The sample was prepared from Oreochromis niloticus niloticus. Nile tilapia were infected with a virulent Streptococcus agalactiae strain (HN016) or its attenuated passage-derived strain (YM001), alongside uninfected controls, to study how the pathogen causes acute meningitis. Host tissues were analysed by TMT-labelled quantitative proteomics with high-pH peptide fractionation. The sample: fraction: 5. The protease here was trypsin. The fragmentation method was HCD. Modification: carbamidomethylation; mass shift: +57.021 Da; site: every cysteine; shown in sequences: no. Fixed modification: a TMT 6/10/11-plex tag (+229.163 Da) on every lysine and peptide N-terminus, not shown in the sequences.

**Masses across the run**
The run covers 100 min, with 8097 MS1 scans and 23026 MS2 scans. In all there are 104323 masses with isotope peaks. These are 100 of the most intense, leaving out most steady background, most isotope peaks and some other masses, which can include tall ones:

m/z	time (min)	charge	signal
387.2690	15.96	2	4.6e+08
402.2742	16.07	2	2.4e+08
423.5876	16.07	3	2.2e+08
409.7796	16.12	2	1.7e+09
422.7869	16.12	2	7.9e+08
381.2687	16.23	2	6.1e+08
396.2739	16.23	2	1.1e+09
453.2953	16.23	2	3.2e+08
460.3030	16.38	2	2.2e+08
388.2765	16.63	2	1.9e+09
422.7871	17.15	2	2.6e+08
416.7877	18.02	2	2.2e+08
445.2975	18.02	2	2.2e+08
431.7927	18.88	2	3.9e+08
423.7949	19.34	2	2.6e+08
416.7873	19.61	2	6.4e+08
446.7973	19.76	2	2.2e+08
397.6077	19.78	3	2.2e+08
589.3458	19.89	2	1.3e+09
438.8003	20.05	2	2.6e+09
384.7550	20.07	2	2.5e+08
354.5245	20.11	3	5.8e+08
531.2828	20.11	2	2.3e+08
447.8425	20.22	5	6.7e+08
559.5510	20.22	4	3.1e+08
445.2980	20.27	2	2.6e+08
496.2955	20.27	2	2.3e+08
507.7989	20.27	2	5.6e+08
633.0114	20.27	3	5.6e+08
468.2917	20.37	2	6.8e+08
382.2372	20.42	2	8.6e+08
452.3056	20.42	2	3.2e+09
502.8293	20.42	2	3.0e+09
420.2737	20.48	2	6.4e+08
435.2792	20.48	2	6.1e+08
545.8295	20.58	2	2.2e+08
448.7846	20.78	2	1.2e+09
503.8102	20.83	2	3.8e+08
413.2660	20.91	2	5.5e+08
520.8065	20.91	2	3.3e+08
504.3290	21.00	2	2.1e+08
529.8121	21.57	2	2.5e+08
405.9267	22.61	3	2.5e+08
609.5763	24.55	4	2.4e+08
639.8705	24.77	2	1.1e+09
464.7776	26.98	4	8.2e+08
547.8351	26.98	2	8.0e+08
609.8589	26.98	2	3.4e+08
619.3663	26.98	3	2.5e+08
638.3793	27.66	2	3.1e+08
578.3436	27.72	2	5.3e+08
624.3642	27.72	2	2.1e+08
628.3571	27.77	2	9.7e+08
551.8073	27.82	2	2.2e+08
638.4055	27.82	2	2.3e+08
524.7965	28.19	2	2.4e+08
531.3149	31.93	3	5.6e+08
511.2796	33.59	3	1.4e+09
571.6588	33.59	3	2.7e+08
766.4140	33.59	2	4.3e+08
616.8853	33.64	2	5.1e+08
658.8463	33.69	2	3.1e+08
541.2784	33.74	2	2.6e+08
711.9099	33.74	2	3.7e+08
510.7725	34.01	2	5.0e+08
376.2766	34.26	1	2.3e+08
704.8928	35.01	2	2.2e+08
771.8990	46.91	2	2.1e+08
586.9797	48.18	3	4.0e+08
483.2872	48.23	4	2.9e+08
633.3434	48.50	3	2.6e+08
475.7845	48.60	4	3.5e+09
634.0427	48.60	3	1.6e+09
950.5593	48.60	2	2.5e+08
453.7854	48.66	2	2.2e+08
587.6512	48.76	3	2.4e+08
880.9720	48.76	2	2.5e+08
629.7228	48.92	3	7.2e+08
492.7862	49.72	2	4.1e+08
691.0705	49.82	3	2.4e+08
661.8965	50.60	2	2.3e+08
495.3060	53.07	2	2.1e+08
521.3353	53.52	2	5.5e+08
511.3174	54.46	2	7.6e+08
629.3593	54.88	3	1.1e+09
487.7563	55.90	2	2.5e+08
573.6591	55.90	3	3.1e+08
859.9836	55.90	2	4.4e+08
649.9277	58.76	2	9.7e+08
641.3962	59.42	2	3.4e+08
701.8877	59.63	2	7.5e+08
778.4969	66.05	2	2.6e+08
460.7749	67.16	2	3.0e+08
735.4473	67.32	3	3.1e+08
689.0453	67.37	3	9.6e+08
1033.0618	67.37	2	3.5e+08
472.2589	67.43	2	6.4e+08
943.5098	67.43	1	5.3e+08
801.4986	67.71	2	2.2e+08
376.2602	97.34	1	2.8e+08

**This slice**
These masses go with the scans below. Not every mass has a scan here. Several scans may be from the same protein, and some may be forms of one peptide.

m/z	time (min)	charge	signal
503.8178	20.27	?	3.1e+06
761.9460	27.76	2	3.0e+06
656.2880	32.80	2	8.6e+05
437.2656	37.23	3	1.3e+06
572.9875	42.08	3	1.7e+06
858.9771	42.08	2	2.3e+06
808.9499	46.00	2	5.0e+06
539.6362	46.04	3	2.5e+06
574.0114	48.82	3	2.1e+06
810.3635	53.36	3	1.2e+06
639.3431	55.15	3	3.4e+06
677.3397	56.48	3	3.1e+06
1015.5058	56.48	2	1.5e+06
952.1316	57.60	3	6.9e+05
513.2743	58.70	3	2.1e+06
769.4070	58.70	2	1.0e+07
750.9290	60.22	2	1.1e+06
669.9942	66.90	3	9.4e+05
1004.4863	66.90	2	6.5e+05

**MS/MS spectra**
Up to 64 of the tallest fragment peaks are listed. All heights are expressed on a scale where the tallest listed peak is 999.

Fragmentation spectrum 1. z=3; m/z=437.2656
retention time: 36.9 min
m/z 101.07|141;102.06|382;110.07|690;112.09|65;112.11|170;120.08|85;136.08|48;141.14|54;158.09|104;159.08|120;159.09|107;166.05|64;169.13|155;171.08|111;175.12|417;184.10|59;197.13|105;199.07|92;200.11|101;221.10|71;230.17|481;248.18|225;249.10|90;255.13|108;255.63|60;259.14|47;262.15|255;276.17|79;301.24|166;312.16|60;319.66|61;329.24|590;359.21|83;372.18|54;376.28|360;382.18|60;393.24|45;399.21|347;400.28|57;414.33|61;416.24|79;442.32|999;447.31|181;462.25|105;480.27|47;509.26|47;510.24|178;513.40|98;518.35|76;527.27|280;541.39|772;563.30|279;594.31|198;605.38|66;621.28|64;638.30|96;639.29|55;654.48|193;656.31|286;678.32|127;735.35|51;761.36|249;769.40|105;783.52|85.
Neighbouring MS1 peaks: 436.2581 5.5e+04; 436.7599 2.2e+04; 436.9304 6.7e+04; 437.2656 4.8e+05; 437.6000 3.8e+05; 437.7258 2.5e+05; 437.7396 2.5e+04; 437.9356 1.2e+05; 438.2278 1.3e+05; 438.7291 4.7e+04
Interpretation: VLVLEQHSR
How sure: 0.99
Interpreted peaks: 175.12 is y1; 262.15 is y2; 399.21 is y3; 200.11 is y3 2+; 527.27 is y4; 656.31 is y5; 769.40 is y6; 329.24 is b1; 442.32 is b2; 541.39 is b3; 654.48 is b4; 783.52 is b5; 158.09 is y1-NH3; 382.18 is y3-NH3; 509.26 is y4-H2O; 510.24 is y4-NH3; 255.13 is y4-H2O 2+; 255.63 is y4-NH3 2+; 638.30 is y5-H2O; 639.29 is y5-NH3; 319.66 is y5-H2O 2+; 301.24 is a1; 414.33 is a2; 513.40 is a3; 101.07 is imm(Q); 102.06 is imm(E); 110.07 is imm(H); 112.09 is imm(R-NH3); 230.17 is cleaved tag

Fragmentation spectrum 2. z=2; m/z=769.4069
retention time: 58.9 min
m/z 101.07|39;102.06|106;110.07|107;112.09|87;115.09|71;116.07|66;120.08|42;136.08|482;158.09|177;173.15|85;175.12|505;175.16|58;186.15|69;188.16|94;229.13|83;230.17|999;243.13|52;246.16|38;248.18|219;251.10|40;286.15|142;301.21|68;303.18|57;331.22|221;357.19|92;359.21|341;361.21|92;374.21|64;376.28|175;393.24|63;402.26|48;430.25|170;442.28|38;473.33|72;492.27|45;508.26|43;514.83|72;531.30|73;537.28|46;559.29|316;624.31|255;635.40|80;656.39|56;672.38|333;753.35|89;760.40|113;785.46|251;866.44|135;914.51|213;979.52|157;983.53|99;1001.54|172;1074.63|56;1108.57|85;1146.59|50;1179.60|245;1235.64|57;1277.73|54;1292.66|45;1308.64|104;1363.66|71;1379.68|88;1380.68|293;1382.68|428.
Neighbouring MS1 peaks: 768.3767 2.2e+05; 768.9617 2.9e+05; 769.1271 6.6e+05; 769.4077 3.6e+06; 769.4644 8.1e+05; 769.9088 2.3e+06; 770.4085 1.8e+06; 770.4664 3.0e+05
Interpretation: EAELLESYAGAR
How sure: 0.99
Interpreted peaks: 175.12 is y1; 246.16 is y2; 303.18 is y3; 374.21 is y4; 537.28 is y5; 624.31 is y6; 753.35 is y7; 866.44 is y8; 979.52 is y9; 1108.57 is y10; 1179.60 is y11; 359.21 is b1; 430.25 is b2; 559.29 is b3; 672.38 is b4; 785.46 is b5; 914.51 is b6; 1001.54 is b7; 1235.64 is b9; 1292.66 is b10; 158.09 is y1-NH3; 229.13 is y2-NH3; 286.15 is y3-NH3; 357.19 is y4-NH3; 983.53 is b7-H2O; 1146.59 is b8-H2O; 331.22 is a1; 402.26 is a2; 531.30 is a3; 760.40 is precursor-H2O 2+; 243.13 is internal-EL; 251.10 is internal-SY; 102.06 is imm(E); 112.09 is imm(R-NH3); 136.08 is imm(Y); 230.17 is cleaved tag

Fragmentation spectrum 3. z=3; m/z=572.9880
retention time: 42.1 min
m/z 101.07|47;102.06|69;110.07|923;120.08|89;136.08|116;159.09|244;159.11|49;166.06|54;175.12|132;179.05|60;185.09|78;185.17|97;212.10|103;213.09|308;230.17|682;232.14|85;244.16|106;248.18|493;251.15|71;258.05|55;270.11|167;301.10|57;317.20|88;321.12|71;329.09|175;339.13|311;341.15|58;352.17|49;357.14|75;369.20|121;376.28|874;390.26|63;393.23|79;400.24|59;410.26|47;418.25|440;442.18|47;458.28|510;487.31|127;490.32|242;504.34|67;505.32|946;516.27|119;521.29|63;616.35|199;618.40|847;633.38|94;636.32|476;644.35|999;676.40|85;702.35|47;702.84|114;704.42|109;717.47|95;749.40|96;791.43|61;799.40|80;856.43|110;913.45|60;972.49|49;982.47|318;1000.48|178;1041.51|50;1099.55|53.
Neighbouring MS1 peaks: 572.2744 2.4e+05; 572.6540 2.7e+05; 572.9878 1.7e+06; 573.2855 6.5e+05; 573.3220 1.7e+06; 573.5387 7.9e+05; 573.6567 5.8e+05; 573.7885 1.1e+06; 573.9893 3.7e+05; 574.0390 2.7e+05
Interpretation: STPEPDGSVIEK
How sure: 0.99
Interpreted peaks: 376.28 is y1; 505.32 is y2; 618.40 is y3; 717.47 is y4; 317.20 is b1; 418.25 is b2; 644.35 is b4; 856.43 is b6; 913.45 is b7; 1000.48 is b8; 1099.55 is b9; 244.16 is y2-H2O 2+; 400.24 is b2-H2O; 982.47 is b8-H2O; 390.26 is a2; 487.31 is a3; 616.35 is a4; 972.49 is a8; 185.09 is internal-PD-CO; 213.09 is internal-PD; 270.11 is internal-PDG; 357.14 is internal-PDGS; 102.06 is imm(E); 230.17 is cleaved tag

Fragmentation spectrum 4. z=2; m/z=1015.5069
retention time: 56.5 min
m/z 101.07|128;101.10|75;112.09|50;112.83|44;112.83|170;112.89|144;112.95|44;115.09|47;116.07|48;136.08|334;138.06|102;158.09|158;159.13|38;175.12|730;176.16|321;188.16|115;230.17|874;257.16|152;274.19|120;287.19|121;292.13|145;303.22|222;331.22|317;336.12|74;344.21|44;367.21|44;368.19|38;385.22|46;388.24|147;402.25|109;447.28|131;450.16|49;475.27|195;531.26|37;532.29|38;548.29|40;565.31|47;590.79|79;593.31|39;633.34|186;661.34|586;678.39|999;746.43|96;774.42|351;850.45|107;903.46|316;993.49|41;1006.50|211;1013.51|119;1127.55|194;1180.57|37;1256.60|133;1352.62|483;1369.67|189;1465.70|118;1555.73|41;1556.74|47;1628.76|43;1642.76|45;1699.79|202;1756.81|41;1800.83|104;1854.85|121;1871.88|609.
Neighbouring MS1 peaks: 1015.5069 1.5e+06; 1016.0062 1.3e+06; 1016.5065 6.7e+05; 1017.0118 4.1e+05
Interpretation: TGSGEIENYGDIYQVR
How sure: 0.99
Interpreted peaks: 175.12 is y1; 274.19 is y2; 402.25 is y3; 565.31 is y4; 678.39 is y5; 850.45 is y7; 1013.51 is y8; 1127.55 is y9; 1256.60 is y10; 1369.67 is y11; 1555.73 is y13; 1642.76 is y14; 1699.79 is y15; 331.22 is b1; 388.24 is b2; 475.27 is b3; 532.29 is b4; 661.34 is b5; 774.42 is b6; 903.46 is b7; 1180.57 is b9; 1352.62 is b11; 1465.70 is b12; 1628.76 is b13; 1756.81 is b14; 158.09 is y1-NH3; 257.16 is y2-NH3; 385.22 is y3-NH3; 548.29 is y4-NH3; 303.22 is a1; 447.28 is a3; 633.34 is a5; 746.43 is a6; 1006.50 is precursor-H2O 2+; 292.13 is internal-YQ; 336.12 is internal-YGD; 450.16 is internal-NYGD; 101.07 is imm(Q); 112.09 is imm(R-NH3); 136.08 is imm(Y); 230.17 is cleaved tag; 1556.74 is y13 isotope

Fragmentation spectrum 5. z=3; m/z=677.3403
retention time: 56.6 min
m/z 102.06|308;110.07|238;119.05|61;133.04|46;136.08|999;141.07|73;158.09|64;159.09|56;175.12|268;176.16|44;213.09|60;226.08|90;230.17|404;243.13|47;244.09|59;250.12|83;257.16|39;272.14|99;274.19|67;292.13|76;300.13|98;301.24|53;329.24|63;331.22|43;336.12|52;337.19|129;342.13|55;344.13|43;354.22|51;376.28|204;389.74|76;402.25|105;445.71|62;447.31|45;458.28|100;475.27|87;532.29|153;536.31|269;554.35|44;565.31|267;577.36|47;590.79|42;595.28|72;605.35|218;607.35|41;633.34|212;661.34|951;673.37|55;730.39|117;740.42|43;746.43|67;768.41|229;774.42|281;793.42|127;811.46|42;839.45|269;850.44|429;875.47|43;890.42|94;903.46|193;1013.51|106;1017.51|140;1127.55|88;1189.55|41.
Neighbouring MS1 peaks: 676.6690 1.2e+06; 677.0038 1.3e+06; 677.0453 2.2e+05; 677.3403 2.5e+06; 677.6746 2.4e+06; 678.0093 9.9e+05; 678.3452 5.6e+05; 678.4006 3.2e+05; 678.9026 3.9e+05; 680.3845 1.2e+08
Same neutral mass as scan 4, in a different charge state and at about the same time. Recurring here: that scan's b7, y1, y2, y3, y4, y7, y8 and y9.
Interpretation: TGSGEIENYGDIYQVR
How sure: 0.99
Interpreted peaks: 175.12 is y1; 274.19 is y2; 402.25 is y3; 565.31 is y4; 793.42 is y6; 850.44 is y7; 1013.51 is y8; 1127.55 is y9; 331.22 is b1; 475.27 is b3; 532.29 is b4; 661.34 is b5; 774.42 is b6; 903.46 is b7; 1017.51 is b8; 158.09 is y1-NH3; 257.16 is y2-NH3; 633.34 is a5; 746.43 is a6; 875.47 is a7; 226.08 is internal-EN-H2O; 243.13 is internal-EI; 244.09 is internal-EN; 292.13 is internal-YQ; 336.12 is internal-YGD; 102.06 is imm(E); 136.08 is imm(Y); 230.17 is cleaved tag

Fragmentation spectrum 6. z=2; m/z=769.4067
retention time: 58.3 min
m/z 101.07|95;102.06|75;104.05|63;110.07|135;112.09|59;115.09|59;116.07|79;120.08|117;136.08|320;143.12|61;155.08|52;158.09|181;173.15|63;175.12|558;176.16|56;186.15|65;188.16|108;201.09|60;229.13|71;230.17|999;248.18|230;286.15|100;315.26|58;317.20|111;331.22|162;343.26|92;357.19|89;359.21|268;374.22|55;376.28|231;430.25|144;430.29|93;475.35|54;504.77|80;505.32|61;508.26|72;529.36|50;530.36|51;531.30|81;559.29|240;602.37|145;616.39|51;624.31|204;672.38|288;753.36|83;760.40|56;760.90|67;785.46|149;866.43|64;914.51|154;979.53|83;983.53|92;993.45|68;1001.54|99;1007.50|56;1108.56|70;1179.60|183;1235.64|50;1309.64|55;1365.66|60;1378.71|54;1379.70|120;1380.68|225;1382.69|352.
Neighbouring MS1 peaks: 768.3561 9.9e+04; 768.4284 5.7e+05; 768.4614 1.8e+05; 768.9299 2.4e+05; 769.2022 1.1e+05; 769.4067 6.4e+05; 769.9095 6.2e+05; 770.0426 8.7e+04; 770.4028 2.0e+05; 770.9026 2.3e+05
The same precursor as scan 2. Recurring here: that scan's b9, y1, y4, y6, y7, y9, y10 and y11.
Interpretation: EAELLESYAGAR
How sure: 0.99
Interpreted peaks: 175.12 is y1; 374.22 is y4; 624.31 is y6; 753.36 is y7; 979.53 is y9; 1108.56 is y10; 1179.60 is y11; 359.21 is b1; 430.25 is b2; 559.29 is b3; 672.38 is b4; 785.46 is b5; 914.51 is b6; 1001.54 is b7; 1235.64 is b9; 158.09 is y1-NH3; 229.13 is y2-NH3; 286.15 is y3-NH3; 357.19 is y4-NH3; 983.53 is b7-H2O; 331.22 is a1; 531.30 is a3; 760.40 is precursor-H2O 2+; 201.09 is internal-AE; 102.06 is imm(E); 112.09 is imm(R-NH3); 136.08 is imm(Y); 230.17 is cleaved tag; 760.90 is precursor-H2O 2+ isotope

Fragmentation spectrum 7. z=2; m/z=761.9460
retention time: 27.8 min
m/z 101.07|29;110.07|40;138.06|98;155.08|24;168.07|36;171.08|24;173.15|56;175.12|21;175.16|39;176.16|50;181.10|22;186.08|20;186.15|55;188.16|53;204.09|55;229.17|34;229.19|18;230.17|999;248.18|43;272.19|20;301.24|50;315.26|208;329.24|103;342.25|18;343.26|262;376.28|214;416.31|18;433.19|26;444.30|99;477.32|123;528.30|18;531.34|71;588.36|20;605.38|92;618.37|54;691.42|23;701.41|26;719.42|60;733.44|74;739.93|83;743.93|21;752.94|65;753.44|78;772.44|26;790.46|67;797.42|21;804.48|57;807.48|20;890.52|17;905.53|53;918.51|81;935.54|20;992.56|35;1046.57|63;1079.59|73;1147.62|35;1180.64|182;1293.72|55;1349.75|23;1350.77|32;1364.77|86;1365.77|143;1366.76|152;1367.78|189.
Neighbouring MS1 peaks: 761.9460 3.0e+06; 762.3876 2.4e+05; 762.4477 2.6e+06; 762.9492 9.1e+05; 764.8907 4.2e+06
Interpretation: ITSSTAQQTK
How sure: 0.99
Interpreted peaks: 376.28 is y1; 477.32 is y2; 605.38 is y3; 733.44 is y4; 804.48 is y5; 905.53 is y6; 992.56 is y7; 1079.59 is y8; 1180.64 is y9; 343.26 is b1; 444.30 is b2; 531.34 is b3; 618.37 is b4; 719.42 is b5; 790.46 is b6; 918.51 is b7; 1046.57 is b8; 1147.62 is b9; 588.36 is y3-NH3; 701.41 is b5-H2O; 772.44 is b6-H2O; 315.26 is a1; 416.31 is a2; 691.42 is a5; 890.52 is a7; 752.94 is precursor-H2O 2+; 753.44 is precursor-NH3 2+; 101.07 is imm(Q); 230.17 is cleaved tag

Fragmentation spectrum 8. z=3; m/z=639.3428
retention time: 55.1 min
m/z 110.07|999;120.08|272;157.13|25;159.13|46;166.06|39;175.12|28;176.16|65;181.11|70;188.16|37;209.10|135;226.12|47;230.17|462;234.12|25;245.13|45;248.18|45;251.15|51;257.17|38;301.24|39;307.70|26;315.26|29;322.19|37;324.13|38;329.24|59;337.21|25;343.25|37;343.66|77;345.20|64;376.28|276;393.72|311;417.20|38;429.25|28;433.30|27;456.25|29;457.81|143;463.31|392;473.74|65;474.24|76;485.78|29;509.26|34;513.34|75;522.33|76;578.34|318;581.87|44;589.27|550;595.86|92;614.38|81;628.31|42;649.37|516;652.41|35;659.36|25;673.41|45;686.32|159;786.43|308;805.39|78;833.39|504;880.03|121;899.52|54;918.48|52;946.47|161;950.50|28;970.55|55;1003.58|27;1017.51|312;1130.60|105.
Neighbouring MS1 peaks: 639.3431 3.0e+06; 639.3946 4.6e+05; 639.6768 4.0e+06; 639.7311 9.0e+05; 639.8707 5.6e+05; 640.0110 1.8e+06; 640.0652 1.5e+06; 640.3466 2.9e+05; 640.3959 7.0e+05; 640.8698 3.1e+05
Interpretation: DEDPFIAIHADSK
How sure: 0.99
Interpreted peaks: 376.28 is y1; 463.31 is y2; 578.34 is y3; 649.37 is y4; 786.43 is y5; 393.72 is y5 2+; 899.52 is y6; 970.55 is y7; 485.78 is y7 2+; 345.20 is b1; 474.24 is b2; 589.27 is b3; 686.32 is b4; 833.39 is b5; 946.47 is b6; 1017.51 is b7; 1130.60 is b8; 805.39 is a5; 918.48 is a6; 181.11 is internal-HA-CO; 209.10 is internal-HA; 245.13 is internal-PF; 251.15 is internal-IH; 322.19 is internal-AIH; 324.13 is internal-HAD; 429.25 is internal-PFIA; 110.07 is imm(H); 120.08 is imm(F); 230.17 is cleaved tag

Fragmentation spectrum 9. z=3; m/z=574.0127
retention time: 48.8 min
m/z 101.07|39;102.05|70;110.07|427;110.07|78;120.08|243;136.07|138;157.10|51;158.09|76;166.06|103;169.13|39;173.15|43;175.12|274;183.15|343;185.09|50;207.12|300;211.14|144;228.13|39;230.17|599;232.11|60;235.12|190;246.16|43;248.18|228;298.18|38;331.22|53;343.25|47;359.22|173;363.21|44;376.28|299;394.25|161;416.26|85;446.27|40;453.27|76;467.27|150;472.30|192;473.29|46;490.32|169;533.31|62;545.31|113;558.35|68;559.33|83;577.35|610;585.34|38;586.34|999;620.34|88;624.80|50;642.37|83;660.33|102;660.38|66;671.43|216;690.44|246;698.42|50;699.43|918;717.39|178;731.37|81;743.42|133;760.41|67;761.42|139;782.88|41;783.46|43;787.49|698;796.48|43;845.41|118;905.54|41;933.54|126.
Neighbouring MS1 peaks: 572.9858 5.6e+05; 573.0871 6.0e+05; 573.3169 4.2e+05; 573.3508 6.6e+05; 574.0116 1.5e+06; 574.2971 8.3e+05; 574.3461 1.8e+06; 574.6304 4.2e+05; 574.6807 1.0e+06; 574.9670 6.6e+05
Interpretation: ELNIPHPLSNK
How sure: 0.99
Interpreted peaks: 376.28 is y1; 490.32 is y2; 577.35 is y3; 690.44 is y4; 787.49 is y5; 394.25 is y5 2+; 359.22 is b1; 472.30 is b2; 586.34 is b3; 699.43 is b4; 796.48 is b5; 933.54 is b6; 467.27 is b6 2+; 473.29 is y2-NH3; 331.22 is a1; 558.35 is a3; 671.43 is a4; 905.54 is a6; 183.15 is internal-IP-CO; 207.12 is internal-PH-CO; 211.14 is internal-IP; 228.13 is internal-LN; 235.12 is internal-PH; 298.18 is internal-PLS; 102.05 is imm(E); 110.07 is imm(H); 230.17 is cleaved tag

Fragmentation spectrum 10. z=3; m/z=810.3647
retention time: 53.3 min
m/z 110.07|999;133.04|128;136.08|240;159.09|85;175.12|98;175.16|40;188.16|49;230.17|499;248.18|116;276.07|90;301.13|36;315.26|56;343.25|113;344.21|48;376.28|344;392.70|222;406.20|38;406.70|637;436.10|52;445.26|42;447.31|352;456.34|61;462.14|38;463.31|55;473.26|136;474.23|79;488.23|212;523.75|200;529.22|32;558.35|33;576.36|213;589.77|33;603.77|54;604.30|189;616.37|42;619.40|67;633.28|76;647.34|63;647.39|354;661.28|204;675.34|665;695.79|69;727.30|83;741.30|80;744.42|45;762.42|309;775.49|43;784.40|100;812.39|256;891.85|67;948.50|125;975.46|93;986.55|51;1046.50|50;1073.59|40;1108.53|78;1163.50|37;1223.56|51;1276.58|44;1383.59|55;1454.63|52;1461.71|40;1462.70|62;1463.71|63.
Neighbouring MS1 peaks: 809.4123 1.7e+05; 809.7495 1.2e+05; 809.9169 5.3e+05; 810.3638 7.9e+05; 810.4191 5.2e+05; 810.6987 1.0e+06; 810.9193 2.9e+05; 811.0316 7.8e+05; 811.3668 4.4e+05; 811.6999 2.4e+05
Interpretation: NEMAHYACDCWDAEAK
How sure: 0.99
Interpreted peaks: 376.28 is y1; 447.31 is y2; 576.36 is y3; 647.39 is y4; 762.42 is y5; 948.50 is y6; 1108.53 is y7; 1223.56 is y8; 1383.59 is y9; 1454.63 is y10; 344.21 is b1; 473.26 is b2; 604.30 is b3; 675.34 is b4; 812.39 is b5; 406.70 is b5 2+; 975.46 is b6; 488.23 is b6 2+; 1046.50 is b7; 523.75 is b7 2+; 603.77 is b8 2+; 661.28 is b9 2+; 741.30 is b10 2+; 891.85 is b12 2+; 558.35 is y3-H2O; 445.26 is a2; 647.34 is a4; 784.40 is a5; 276.07 is internal-CD; 301.13 is internal-HY; 436.10 is internal-CDC; 462.14 is internal-DCW; 110.07 is imm(H); 133.04 is imm(C(cam)); 136.08 is imm(Y); 159.09 is imm(W); 230.17 is cleaved tag

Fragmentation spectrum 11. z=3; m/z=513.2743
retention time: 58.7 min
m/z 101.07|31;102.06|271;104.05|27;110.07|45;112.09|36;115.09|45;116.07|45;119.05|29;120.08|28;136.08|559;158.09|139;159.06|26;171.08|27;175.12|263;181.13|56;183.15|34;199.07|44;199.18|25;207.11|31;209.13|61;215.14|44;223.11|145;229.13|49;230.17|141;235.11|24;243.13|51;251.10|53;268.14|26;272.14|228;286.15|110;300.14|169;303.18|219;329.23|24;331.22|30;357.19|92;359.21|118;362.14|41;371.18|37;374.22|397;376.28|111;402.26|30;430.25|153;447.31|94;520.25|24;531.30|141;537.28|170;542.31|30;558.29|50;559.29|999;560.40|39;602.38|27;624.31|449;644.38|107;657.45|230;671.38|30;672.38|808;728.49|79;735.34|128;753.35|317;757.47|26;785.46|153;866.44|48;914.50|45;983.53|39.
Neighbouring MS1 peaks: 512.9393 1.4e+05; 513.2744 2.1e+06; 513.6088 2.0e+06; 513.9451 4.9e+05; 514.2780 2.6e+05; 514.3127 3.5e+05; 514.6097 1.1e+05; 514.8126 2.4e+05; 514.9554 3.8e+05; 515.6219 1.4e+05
The same neutral mass as scan 2, in a different charge state and at about the same time. Recurring here: that scan's b6, y1, y3, y4, y5, y6, y7 and y8.
Interpretation: EAELLESYAGAR
How sure: 0.99
Interpreted peaks: 175.12 is y1; 303.18 is y3; 374.22 is y4; 537.28 is y5; 624.31 is y6; 753.35 is y7; 866.44 is y8; 359.21 is b1; 430.25 is b2; 559.29 is b3; 672.38 is b4; 785.46 is b5; 914.50 is b6; 158.09 is y1-NH3; 229.13 is y2-NH3; 286.15 is y3-NH3; 357.19 is y4-NH3; 520.25 is y5-NH3; 735.34 is y7-H2O; 983.53 is b7-H2O; 331.22 is a1; 402.26 is a2; 531.30 is a3; 644.38 is a4; 757.47 is a5; 207.11 is internal-YA-CO; 215.14 is internal-EL-CO; 223.11 is internal-SY-CO; 235.11 is internal-YA; 243.13 is internal-EL; 251.10 is internal-SY; 102.06 is imm(E); 112.09 is imm(R-NH3); 136.08 is imm(Y); 230.17 is cleaved tag

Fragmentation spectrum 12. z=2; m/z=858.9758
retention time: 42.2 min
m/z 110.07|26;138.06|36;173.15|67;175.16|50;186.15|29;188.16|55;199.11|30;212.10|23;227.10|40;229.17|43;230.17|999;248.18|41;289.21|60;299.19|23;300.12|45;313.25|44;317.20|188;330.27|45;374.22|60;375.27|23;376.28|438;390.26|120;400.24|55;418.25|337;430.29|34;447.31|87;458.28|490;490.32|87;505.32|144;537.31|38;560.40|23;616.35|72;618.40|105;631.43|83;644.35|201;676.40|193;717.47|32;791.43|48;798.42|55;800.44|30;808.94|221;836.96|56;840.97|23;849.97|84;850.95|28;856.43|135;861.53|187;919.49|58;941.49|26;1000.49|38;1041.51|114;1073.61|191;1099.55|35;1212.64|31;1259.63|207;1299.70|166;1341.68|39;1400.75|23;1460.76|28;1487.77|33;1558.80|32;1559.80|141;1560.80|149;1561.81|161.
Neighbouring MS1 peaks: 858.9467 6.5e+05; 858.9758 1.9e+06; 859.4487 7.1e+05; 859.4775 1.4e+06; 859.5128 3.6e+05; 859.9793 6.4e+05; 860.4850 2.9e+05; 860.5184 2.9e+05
Same neutral mass as scan 3, at another charge and at about the same time. Recurring here: that scan's b4, b6, b8, b9, y1, y2, y3 and y4.
Interpretation: STPEPDGSVIEK
How sure: 0.99
Interpreted peaks: 376.28 is y1; 505.32 is y2; 618.40 is y3; 717.47 is y4; 861.53 is y6; 1073.61 is y8; 537.31 is y8 2+; 1299.70 is y10; 1400.75 is y11; 317.20 is b1; 418.25 is b2; 644.35 is b4; 856.43 is b6; 1000.49 is b8; 1099.55 is b9; 1212.64 is b10; 1341.68 is b11; 400.24 is b2-H2O; 289.21 is a1; 390.26 is a2; 616.35 is a4; 849.97 is precursor-H2O 2+; 230.17 is cleaved tag

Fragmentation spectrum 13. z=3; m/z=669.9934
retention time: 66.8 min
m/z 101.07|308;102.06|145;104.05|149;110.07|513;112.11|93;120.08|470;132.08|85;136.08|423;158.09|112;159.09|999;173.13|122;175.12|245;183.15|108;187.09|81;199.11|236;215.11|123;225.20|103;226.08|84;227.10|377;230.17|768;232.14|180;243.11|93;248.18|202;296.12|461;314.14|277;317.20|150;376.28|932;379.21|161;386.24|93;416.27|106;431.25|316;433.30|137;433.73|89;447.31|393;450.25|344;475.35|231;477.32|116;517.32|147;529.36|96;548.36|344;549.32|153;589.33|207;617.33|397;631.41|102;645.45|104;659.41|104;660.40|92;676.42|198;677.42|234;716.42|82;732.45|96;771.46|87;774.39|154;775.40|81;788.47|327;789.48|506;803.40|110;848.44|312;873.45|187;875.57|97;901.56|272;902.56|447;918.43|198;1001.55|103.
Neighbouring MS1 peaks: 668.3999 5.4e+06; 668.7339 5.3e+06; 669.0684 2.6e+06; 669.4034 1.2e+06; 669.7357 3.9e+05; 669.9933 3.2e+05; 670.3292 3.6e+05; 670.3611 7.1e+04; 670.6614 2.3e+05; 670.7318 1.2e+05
Interpretation: SNWWDNQGNQVAFGR
How sure: 0.99
Interpreted peaks: 175.12 is y1; 232.14 is y2; 379.21 is y3; 450.25 is y4; 549.32 is y5; 848.44 is y8; 317.20 is b1; 431.25 is b2; 617.33 is b3; 803.40 is b4; 918.43 is b5; 158.09 is y1-NH3; 215.11 is y2-NH3; 774.39 is y7-NH3; 589.33 is a3; 101.07 is imm(Q); 120.08 is imm(F); 159.09 is imm(W); 230.17 is cleaved tag

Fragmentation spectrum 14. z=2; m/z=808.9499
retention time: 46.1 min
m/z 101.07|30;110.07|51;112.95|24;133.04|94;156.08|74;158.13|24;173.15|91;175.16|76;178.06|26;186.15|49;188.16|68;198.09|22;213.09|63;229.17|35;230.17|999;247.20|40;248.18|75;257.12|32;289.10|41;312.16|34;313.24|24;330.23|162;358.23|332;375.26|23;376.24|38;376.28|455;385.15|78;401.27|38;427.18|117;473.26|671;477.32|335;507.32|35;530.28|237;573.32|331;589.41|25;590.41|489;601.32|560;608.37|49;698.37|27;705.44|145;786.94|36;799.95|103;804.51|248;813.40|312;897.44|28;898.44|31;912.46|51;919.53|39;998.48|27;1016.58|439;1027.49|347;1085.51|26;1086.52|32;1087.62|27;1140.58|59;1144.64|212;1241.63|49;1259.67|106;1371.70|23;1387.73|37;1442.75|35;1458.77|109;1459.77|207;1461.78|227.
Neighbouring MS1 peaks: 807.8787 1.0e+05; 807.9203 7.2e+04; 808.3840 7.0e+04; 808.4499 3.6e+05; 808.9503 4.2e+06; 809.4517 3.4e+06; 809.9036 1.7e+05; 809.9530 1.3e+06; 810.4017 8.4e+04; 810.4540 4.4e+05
Interpretation: QDGAPDVDITK
How sure: 0.99
Interpreted peaks: 376.28 is y1; 477.32 is y2; 590.41 is y3; 705.44 is y4; 804.51 is y5; 919.53 is y6; 1016.58 is y7; 1087.62 is y8; 1144.64 is y9; 1259.67 is y10; 358.23 is b1; 473.26 is b2; 530.28 is b3; 601.32 is b4; 698.37 is b5; 813.40 is b6; 912.46 is b7; 1027.49 is b8; 1140.58 is b9; 1241.63 is b10; 330.23 is a1; 573.32 is a4; 799.95 is precursor-H2O 2+; 213.09 is internal-PD; 312.16 is internal-PDV; 427.18 is internal-PDVD; 101.07 is imm(Q); 230.17 is cleaved tag

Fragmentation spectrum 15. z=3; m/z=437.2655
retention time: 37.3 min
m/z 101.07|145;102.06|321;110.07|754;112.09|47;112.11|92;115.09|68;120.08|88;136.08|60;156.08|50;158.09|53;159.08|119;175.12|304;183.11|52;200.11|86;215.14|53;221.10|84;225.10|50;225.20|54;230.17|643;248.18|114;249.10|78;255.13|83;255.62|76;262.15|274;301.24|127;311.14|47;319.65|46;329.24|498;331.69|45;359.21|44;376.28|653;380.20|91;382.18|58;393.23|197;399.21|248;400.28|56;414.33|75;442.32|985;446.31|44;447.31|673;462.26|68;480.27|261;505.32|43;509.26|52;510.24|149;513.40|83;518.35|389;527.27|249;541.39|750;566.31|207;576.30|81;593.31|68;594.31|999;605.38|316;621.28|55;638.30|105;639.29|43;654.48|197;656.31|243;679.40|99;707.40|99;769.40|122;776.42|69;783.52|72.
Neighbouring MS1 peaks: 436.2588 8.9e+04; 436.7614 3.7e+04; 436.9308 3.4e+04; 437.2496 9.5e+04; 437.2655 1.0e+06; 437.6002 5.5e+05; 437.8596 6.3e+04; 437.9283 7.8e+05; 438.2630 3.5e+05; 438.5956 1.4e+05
The same precursor as scan 1 and at about the same time. The peaks in common include that scan's b5, y1, y2, y3, y3 2+, y4, y5 and y6.
Interpretation: VLVLEQHSR
How sure: 0.99
Interpreted peaks: 175.12 is y1; 262.15 is y2; 399.21 is y3; 200.11 is y3 2+; 527.27 is y4; 656.31 is y5; 769.40 is y6; 329.24 is b1; 442.32 is b2; 541.39 is b3; 654.48 is b4; 783.52 is b5; 158.09 is y1-NH3; 382.18 is y3-NH3; 509.26 is y4-H2O; 510.24 is y4-NH3; 255.13 is y4-H2O 2+; 255.62 is y4-NH3 2+; 638.30 is y5-H2O; 639.29 is y5-NH3; 319.65 is y5-H2O 2+; 301.24 is a1; 414.33 is a2; 513.40 is a3; 225.10 is internal-HS; 101.07 is imm(Q); 102.06 is imm(E); 110.07 is imm(H); 112.09 is imm(R-NH3); 230.17 is cleaved tag

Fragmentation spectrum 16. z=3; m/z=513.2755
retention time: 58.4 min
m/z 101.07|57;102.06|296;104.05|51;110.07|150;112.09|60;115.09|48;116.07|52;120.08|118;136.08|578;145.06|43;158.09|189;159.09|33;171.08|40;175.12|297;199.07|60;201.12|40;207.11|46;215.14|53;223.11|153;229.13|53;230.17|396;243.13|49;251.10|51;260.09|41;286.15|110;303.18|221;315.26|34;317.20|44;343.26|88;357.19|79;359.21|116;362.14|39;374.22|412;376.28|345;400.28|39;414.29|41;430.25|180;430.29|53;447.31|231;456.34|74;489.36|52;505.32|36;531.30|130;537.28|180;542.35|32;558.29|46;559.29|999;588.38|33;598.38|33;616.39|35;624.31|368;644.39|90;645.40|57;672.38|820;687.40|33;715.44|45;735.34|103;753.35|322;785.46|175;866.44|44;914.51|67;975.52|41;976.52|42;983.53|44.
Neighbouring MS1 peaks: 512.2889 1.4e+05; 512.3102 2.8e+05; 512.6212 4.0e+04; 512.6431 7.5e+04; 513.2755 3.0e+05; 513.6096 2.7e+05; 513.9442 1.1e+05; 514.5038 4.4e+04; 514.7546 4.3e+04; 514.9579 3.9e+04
Same precursor as scan 11 and at about the same time. Shared peaks include scan 11's b6, y1, y3, y4, y5, y6, y7 and y8.
Interpretation: EAELLESYAGAR
How sure: 0.99
Interpreted peaks: 175.12 is y1; 303.18 is y3; 374.22 is y4; 537.28 is y5; 624.31 is y6; 753.35 is y7; 866.44 is y8; 359.21 is b1; 430.25 is b2; 559.29 is b3; 672.38 is b4; 785.46 is b5; 914.51 is b6; 158.09 is y1-NH3; 229.13 is y2-NH3; 286.15 is y3-NH3; 357.19 is y4-NH3; 735.34 is y7-H2O; 983.53 is b7-H2O; 531.30 is a3; 644.39 is a4; 215.14 is internal-EL-CO; 223.11 is internal-SY-CO; 243.13 is internal-EL; 251.10 is internal-SY; 102.06 is imm(E); 112.09 is imm(R-NH3); 136.08 is imm(Y); 230.17 is cleaved tag

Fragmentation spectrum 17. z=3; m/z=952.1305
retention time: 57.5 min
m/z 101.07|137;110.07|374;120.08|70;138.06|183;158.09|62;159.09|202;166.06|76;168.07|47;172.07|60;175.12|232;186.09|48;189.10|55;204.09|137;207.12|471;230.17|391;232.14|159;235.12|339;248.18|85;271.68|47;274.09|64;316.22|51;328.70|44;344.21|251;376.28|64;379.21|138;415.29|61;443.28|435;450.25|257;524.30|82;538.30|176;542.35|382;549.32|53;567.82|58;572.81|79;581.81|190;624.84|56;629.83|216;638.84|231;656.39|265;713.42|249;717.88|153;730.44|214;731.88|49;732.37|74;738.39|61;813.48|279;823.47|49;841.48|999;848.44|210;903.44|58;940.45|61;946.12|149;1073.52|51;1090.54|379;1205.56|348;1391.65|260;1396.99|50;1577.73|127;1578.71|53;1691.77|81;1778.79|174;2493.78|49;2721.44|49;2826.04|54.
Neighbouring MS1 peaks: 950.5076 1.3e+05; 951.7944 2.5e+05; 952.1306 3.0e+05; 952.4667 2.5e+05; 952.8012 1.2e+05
Interpretation: NVVNGQPHSNWWDNQGNQVAFGR picked at isotope +1
How sure: 0.99
Interpreted peaks: 175.12 is y1; 232.14 is y2; 379.21 is y3; 450.25 is y4; 549.32 is y5; 848.44 is y8; 1090.54 is y10; 1205.56 is y11; 1391.65 is y12; 1577.73 is y13; 1691.77 is y14; 344.21 is b1; 443.28 is b2; 542.35 is b3; 656.39 is b4; 713.42 is b5; 841.48 is b6; 538.30 is b8 2+; 581.81 is b9 2+; 638.84 is b10 2+; 731.88 is b11 2+; 158.09 is y1-NH3; 1073.52 is y10-NH3; 823.47 is b6-H2O; 572.81 is b9-H2O 2+; 629.83 is b10-H2O 2+; 316.22 is a1; 415.29 is a2; 813.48 is a6; 946.12 is precursor-NH3 3+; 172.07 is internal-NG; 186.09 is internal-GQ; 207.12 is internal-PH-CO; 235.12 is internal-PH; 101.07 is imm(Q); 110.07 is imm(H); 120.08 is imm(F); 159.09 is imm(W); 230.17 is cleaved tag; 732.37 is b11 2+ isotope

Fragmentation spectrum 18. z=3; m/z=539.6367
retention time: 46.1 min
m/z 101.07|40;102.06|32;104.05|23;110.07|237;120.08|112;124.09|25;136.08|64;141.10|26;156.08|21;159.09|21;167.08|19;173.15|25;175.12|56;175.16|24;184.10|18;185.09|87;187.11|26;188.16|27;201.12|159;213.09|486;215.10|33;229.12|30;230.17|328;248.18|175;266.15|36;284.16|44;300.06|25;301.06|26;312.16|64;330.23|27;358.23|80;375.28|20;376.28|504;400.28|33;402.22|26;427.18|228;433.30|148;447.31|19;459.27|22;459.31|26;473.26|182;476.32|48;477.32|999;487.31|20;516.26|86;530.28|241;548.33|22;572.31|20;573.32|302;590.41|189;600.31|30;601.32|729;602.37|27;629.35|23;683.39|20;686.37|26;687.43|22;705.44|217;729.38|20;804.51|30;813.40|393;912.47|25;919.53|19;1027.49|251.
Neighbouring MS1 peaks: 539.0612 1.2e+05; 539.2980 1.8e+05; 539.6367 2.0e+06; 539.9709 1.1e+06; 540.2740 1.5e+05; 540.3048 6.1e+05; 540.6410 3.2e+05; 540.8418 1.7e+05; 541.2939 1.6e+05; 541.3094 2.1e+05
The same neutral mass as scan 14, in a different charge state and at about the same time. The peaks in common include scan 14's b7, b8, y1, y2, y3, y4, y5 and y6.
Interpretation: QDGAPDVDITK
How sure: 0.99
Interpreted peaks: 376.28 is y1; 477.32 is y2; 590.41 is y3; 705.44 is y4; 804.51 is y5; 919.53 is y6; 358.23 is b1; 473.26 is b2; 530.28 is b3; 601.32 is b4; 813.40 is b6; 912.47 is b7; 1027.49 is b8; 459.31 is y2-H2O; 687.43 is y4-H2O; 330.23 is a1; 573.32 is a4; 185.09 is internal-PD-CO; 187.11 is internal-DV-CO; 201.12 is internal-DI-CO; 213.09 is internal-PD; 215.10 is internal-DV; 229.12 is internal-DI; 312.16 is internal-PDV; 427.18 is internal-PDVD; 101.07 is imm(Q); 230.17 is cleaved tag

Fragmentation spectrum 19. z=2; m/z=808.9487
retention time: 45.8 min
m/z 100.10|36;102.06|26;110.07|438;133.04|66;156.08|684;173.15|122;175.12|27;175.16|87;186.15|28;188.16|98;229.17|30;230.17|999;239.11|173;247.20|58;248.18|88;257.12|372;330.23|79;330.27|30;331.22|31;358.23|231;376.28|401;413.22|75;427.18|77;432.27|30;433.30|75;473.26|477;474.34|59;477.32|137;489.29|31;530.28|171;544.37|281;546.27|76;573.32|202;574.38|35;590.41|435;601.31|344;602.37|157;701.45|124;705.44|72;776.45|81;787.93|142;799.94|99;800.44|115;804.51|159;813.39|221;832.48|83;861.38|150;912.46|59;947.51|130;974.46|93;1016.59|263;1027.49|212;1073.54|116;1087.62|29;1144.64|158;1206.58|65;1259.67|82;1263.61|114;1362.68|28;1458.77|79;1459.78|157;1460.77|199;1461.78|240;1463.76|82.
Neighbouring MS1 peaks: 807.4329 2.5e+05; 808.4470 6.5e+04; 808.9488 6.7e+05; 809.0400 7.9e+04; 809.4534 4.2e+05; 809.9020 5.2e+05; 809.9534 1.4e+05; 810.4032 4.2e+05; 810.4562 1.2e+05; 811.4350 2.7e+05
Same precursor as scan 14 and at about the same time. Recurring here: that scan's y2, y3, y4, y5, y7, y8, y9 and y10.
Interpretation: QDGAPDVDITK
How sure: 0.99
Interpreted peaks: 376.28 is y1; 477.32 is y2; 590.41 is y3; 705.44 is y4; 804.51 is y5; 1016.59 is y7; 1087.62 is y8; 1144.64 is y9; 1259.67 is y10; 358.23 is b1; 473.26 is b2; 530.28 is b3; 601.31 is b4; 813.39 is b6; 912.46 is b7; 1027.49 is b8; 330.23 is a1; 573.32 is a4; 799.94 is precursor-H2O 2+; 800.44 is precursor-NH3 2+; 427.18 is internal-PDVD; 230.17 is cleaved tag
Probable second peptide in the scan: NSDEADLVPAK [z=2] - 544.37 is y3; 546.27 is b3; 861.38 is b6; 974.46 is b7; 1073.54 is b8

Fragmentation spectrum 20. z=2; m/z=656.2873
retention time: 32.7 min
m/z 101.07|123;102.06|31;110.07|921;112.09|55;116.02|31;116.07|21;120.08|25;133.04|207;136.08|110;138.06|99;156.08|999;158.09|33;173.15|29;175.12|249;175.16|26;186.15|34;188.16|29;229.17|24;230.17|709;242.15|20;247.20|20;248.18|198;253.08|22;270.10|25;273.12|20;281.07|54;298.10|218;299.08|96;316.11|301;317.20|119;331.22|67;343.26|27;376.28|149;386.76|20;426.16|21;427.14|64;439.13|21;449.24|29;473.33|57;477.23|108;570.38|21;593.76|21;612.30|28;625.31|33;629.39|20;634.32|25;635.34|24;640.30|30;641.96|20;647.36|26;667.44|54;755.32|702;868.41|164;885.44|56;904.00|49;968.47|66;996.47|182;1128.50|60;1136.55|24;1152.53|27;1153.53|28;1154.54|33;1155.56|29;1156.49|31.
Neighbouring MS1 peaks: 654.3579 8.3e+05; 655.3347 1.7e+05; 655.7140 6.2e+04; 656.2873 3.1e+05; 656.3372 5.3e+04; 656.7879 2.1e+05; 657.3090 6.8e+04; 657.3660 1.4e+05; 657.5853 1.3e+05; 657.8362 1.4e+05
Interpretation: SCYDLQCH
How sure: 0.99
Interpreted peaks: 156.08 is y1; 316.11 is y2; 317.20 is b1; 477.23 is b2; 640.30 is b3; 755.32 is b4; 868.41 is b5; 996.47 is b6; 1156.49 is b7; 298.10 is y2-H2O; 426.16 is y3-H2O; 427.14 is y3-NH3; 449.24 is a2; 612.30 is a3; 968.47 is a6; 1128.50 is a7; 242.15 is internal-LQ; 439.13 is internal-CYD; 101.07 is imm(Q); 110.07 is imm(H); 133.04 is imm(C(cam)); 136.08 is imm(Y); 230.17 is cleaved tag

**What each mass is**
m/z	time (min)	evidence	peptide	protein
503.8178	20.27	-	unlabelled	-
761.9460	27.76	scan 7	ITSSTAQQTK	Protein Z, vitamin K-dependent plasma glycoprotein b (I3JR09)
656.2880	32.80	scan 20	SCYDLQCH	GARS1
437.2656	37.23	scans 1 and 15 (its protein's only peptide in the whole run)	VLVLEQHSR	RETSAT (rests on one peptide)
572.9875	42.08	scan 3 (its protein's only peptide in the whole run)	STPEPDGSVIEK	thrap3b (rests on one peptide)
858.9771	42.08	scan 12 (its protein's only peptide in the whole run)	STPEPDGSVIEK	thrap3b (rests on one peptide)
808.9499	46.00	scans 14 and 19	QDGAPDVDITK	GARS1
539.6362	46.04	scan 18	QDGAPDVDITK	GARS1
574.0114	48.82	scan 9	ELNIPHPLSNK	Protein Z, vitamin K-dependent plasma glycoprotein b (I3JR09)
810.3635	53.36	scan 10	NEMAHYACDCWDAEAK	GARS1
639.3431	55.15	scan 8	DEDPFIAIHADSK	Alpha-amylase (I3KQD4)
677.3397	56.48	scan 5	TGSGEIENYGDIYQVR	Alpha-amylase (I3KQD4)
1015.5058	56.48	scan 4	TGSGEIENYGDIYQVR	Alpha-amylase (I3KQD4)
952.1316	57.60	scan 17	NVVNGQPHSNWWDNQGNQVAFGR picked at isotope +1	Alpha-amylase (I3KQD4)
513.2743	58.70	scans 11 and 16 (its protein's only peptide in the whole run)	EAELLESYAGAR	Prothrombin (A0A669BMA0) (rests on one peptide)
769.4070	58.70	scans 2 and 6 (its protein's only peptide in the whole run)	EAELLESYAGAR	Prothrombin (A0A669BMA0) (rests on one peptide)
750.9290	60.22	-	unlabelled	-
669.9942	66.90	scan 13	SNWWDNQGNQVAFGR	Alpha-amylase (I3KQD4)
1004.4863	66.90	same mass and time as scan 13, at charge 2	SNWWDNQGNQVAFGR	Alpha-amylase (I3KQD4)

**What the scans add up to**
- Scans 4, 5, 8, 13 and 17: 4 peptides of Alpha-amylase (LOC100534494, I3KQD4). These scans cover residues 164-179, 421-443 and 505-517 of its 518 residues.
- Scans 7 and 9: 2 peptides of Protein Z, vitamin K-dependent plasma glycoprotein b (LOC100703116, I3JR09). These scans cover residues 155-164 and 364-374 of its 554 residues.
- Scans 10, 14, 18, 19 and 20: 3 peptides of Glycine--tRNA ligase (GARS1, A0A669F843). These scans cover residues 127-137, 479-494 and 509-516 of its 787 residues.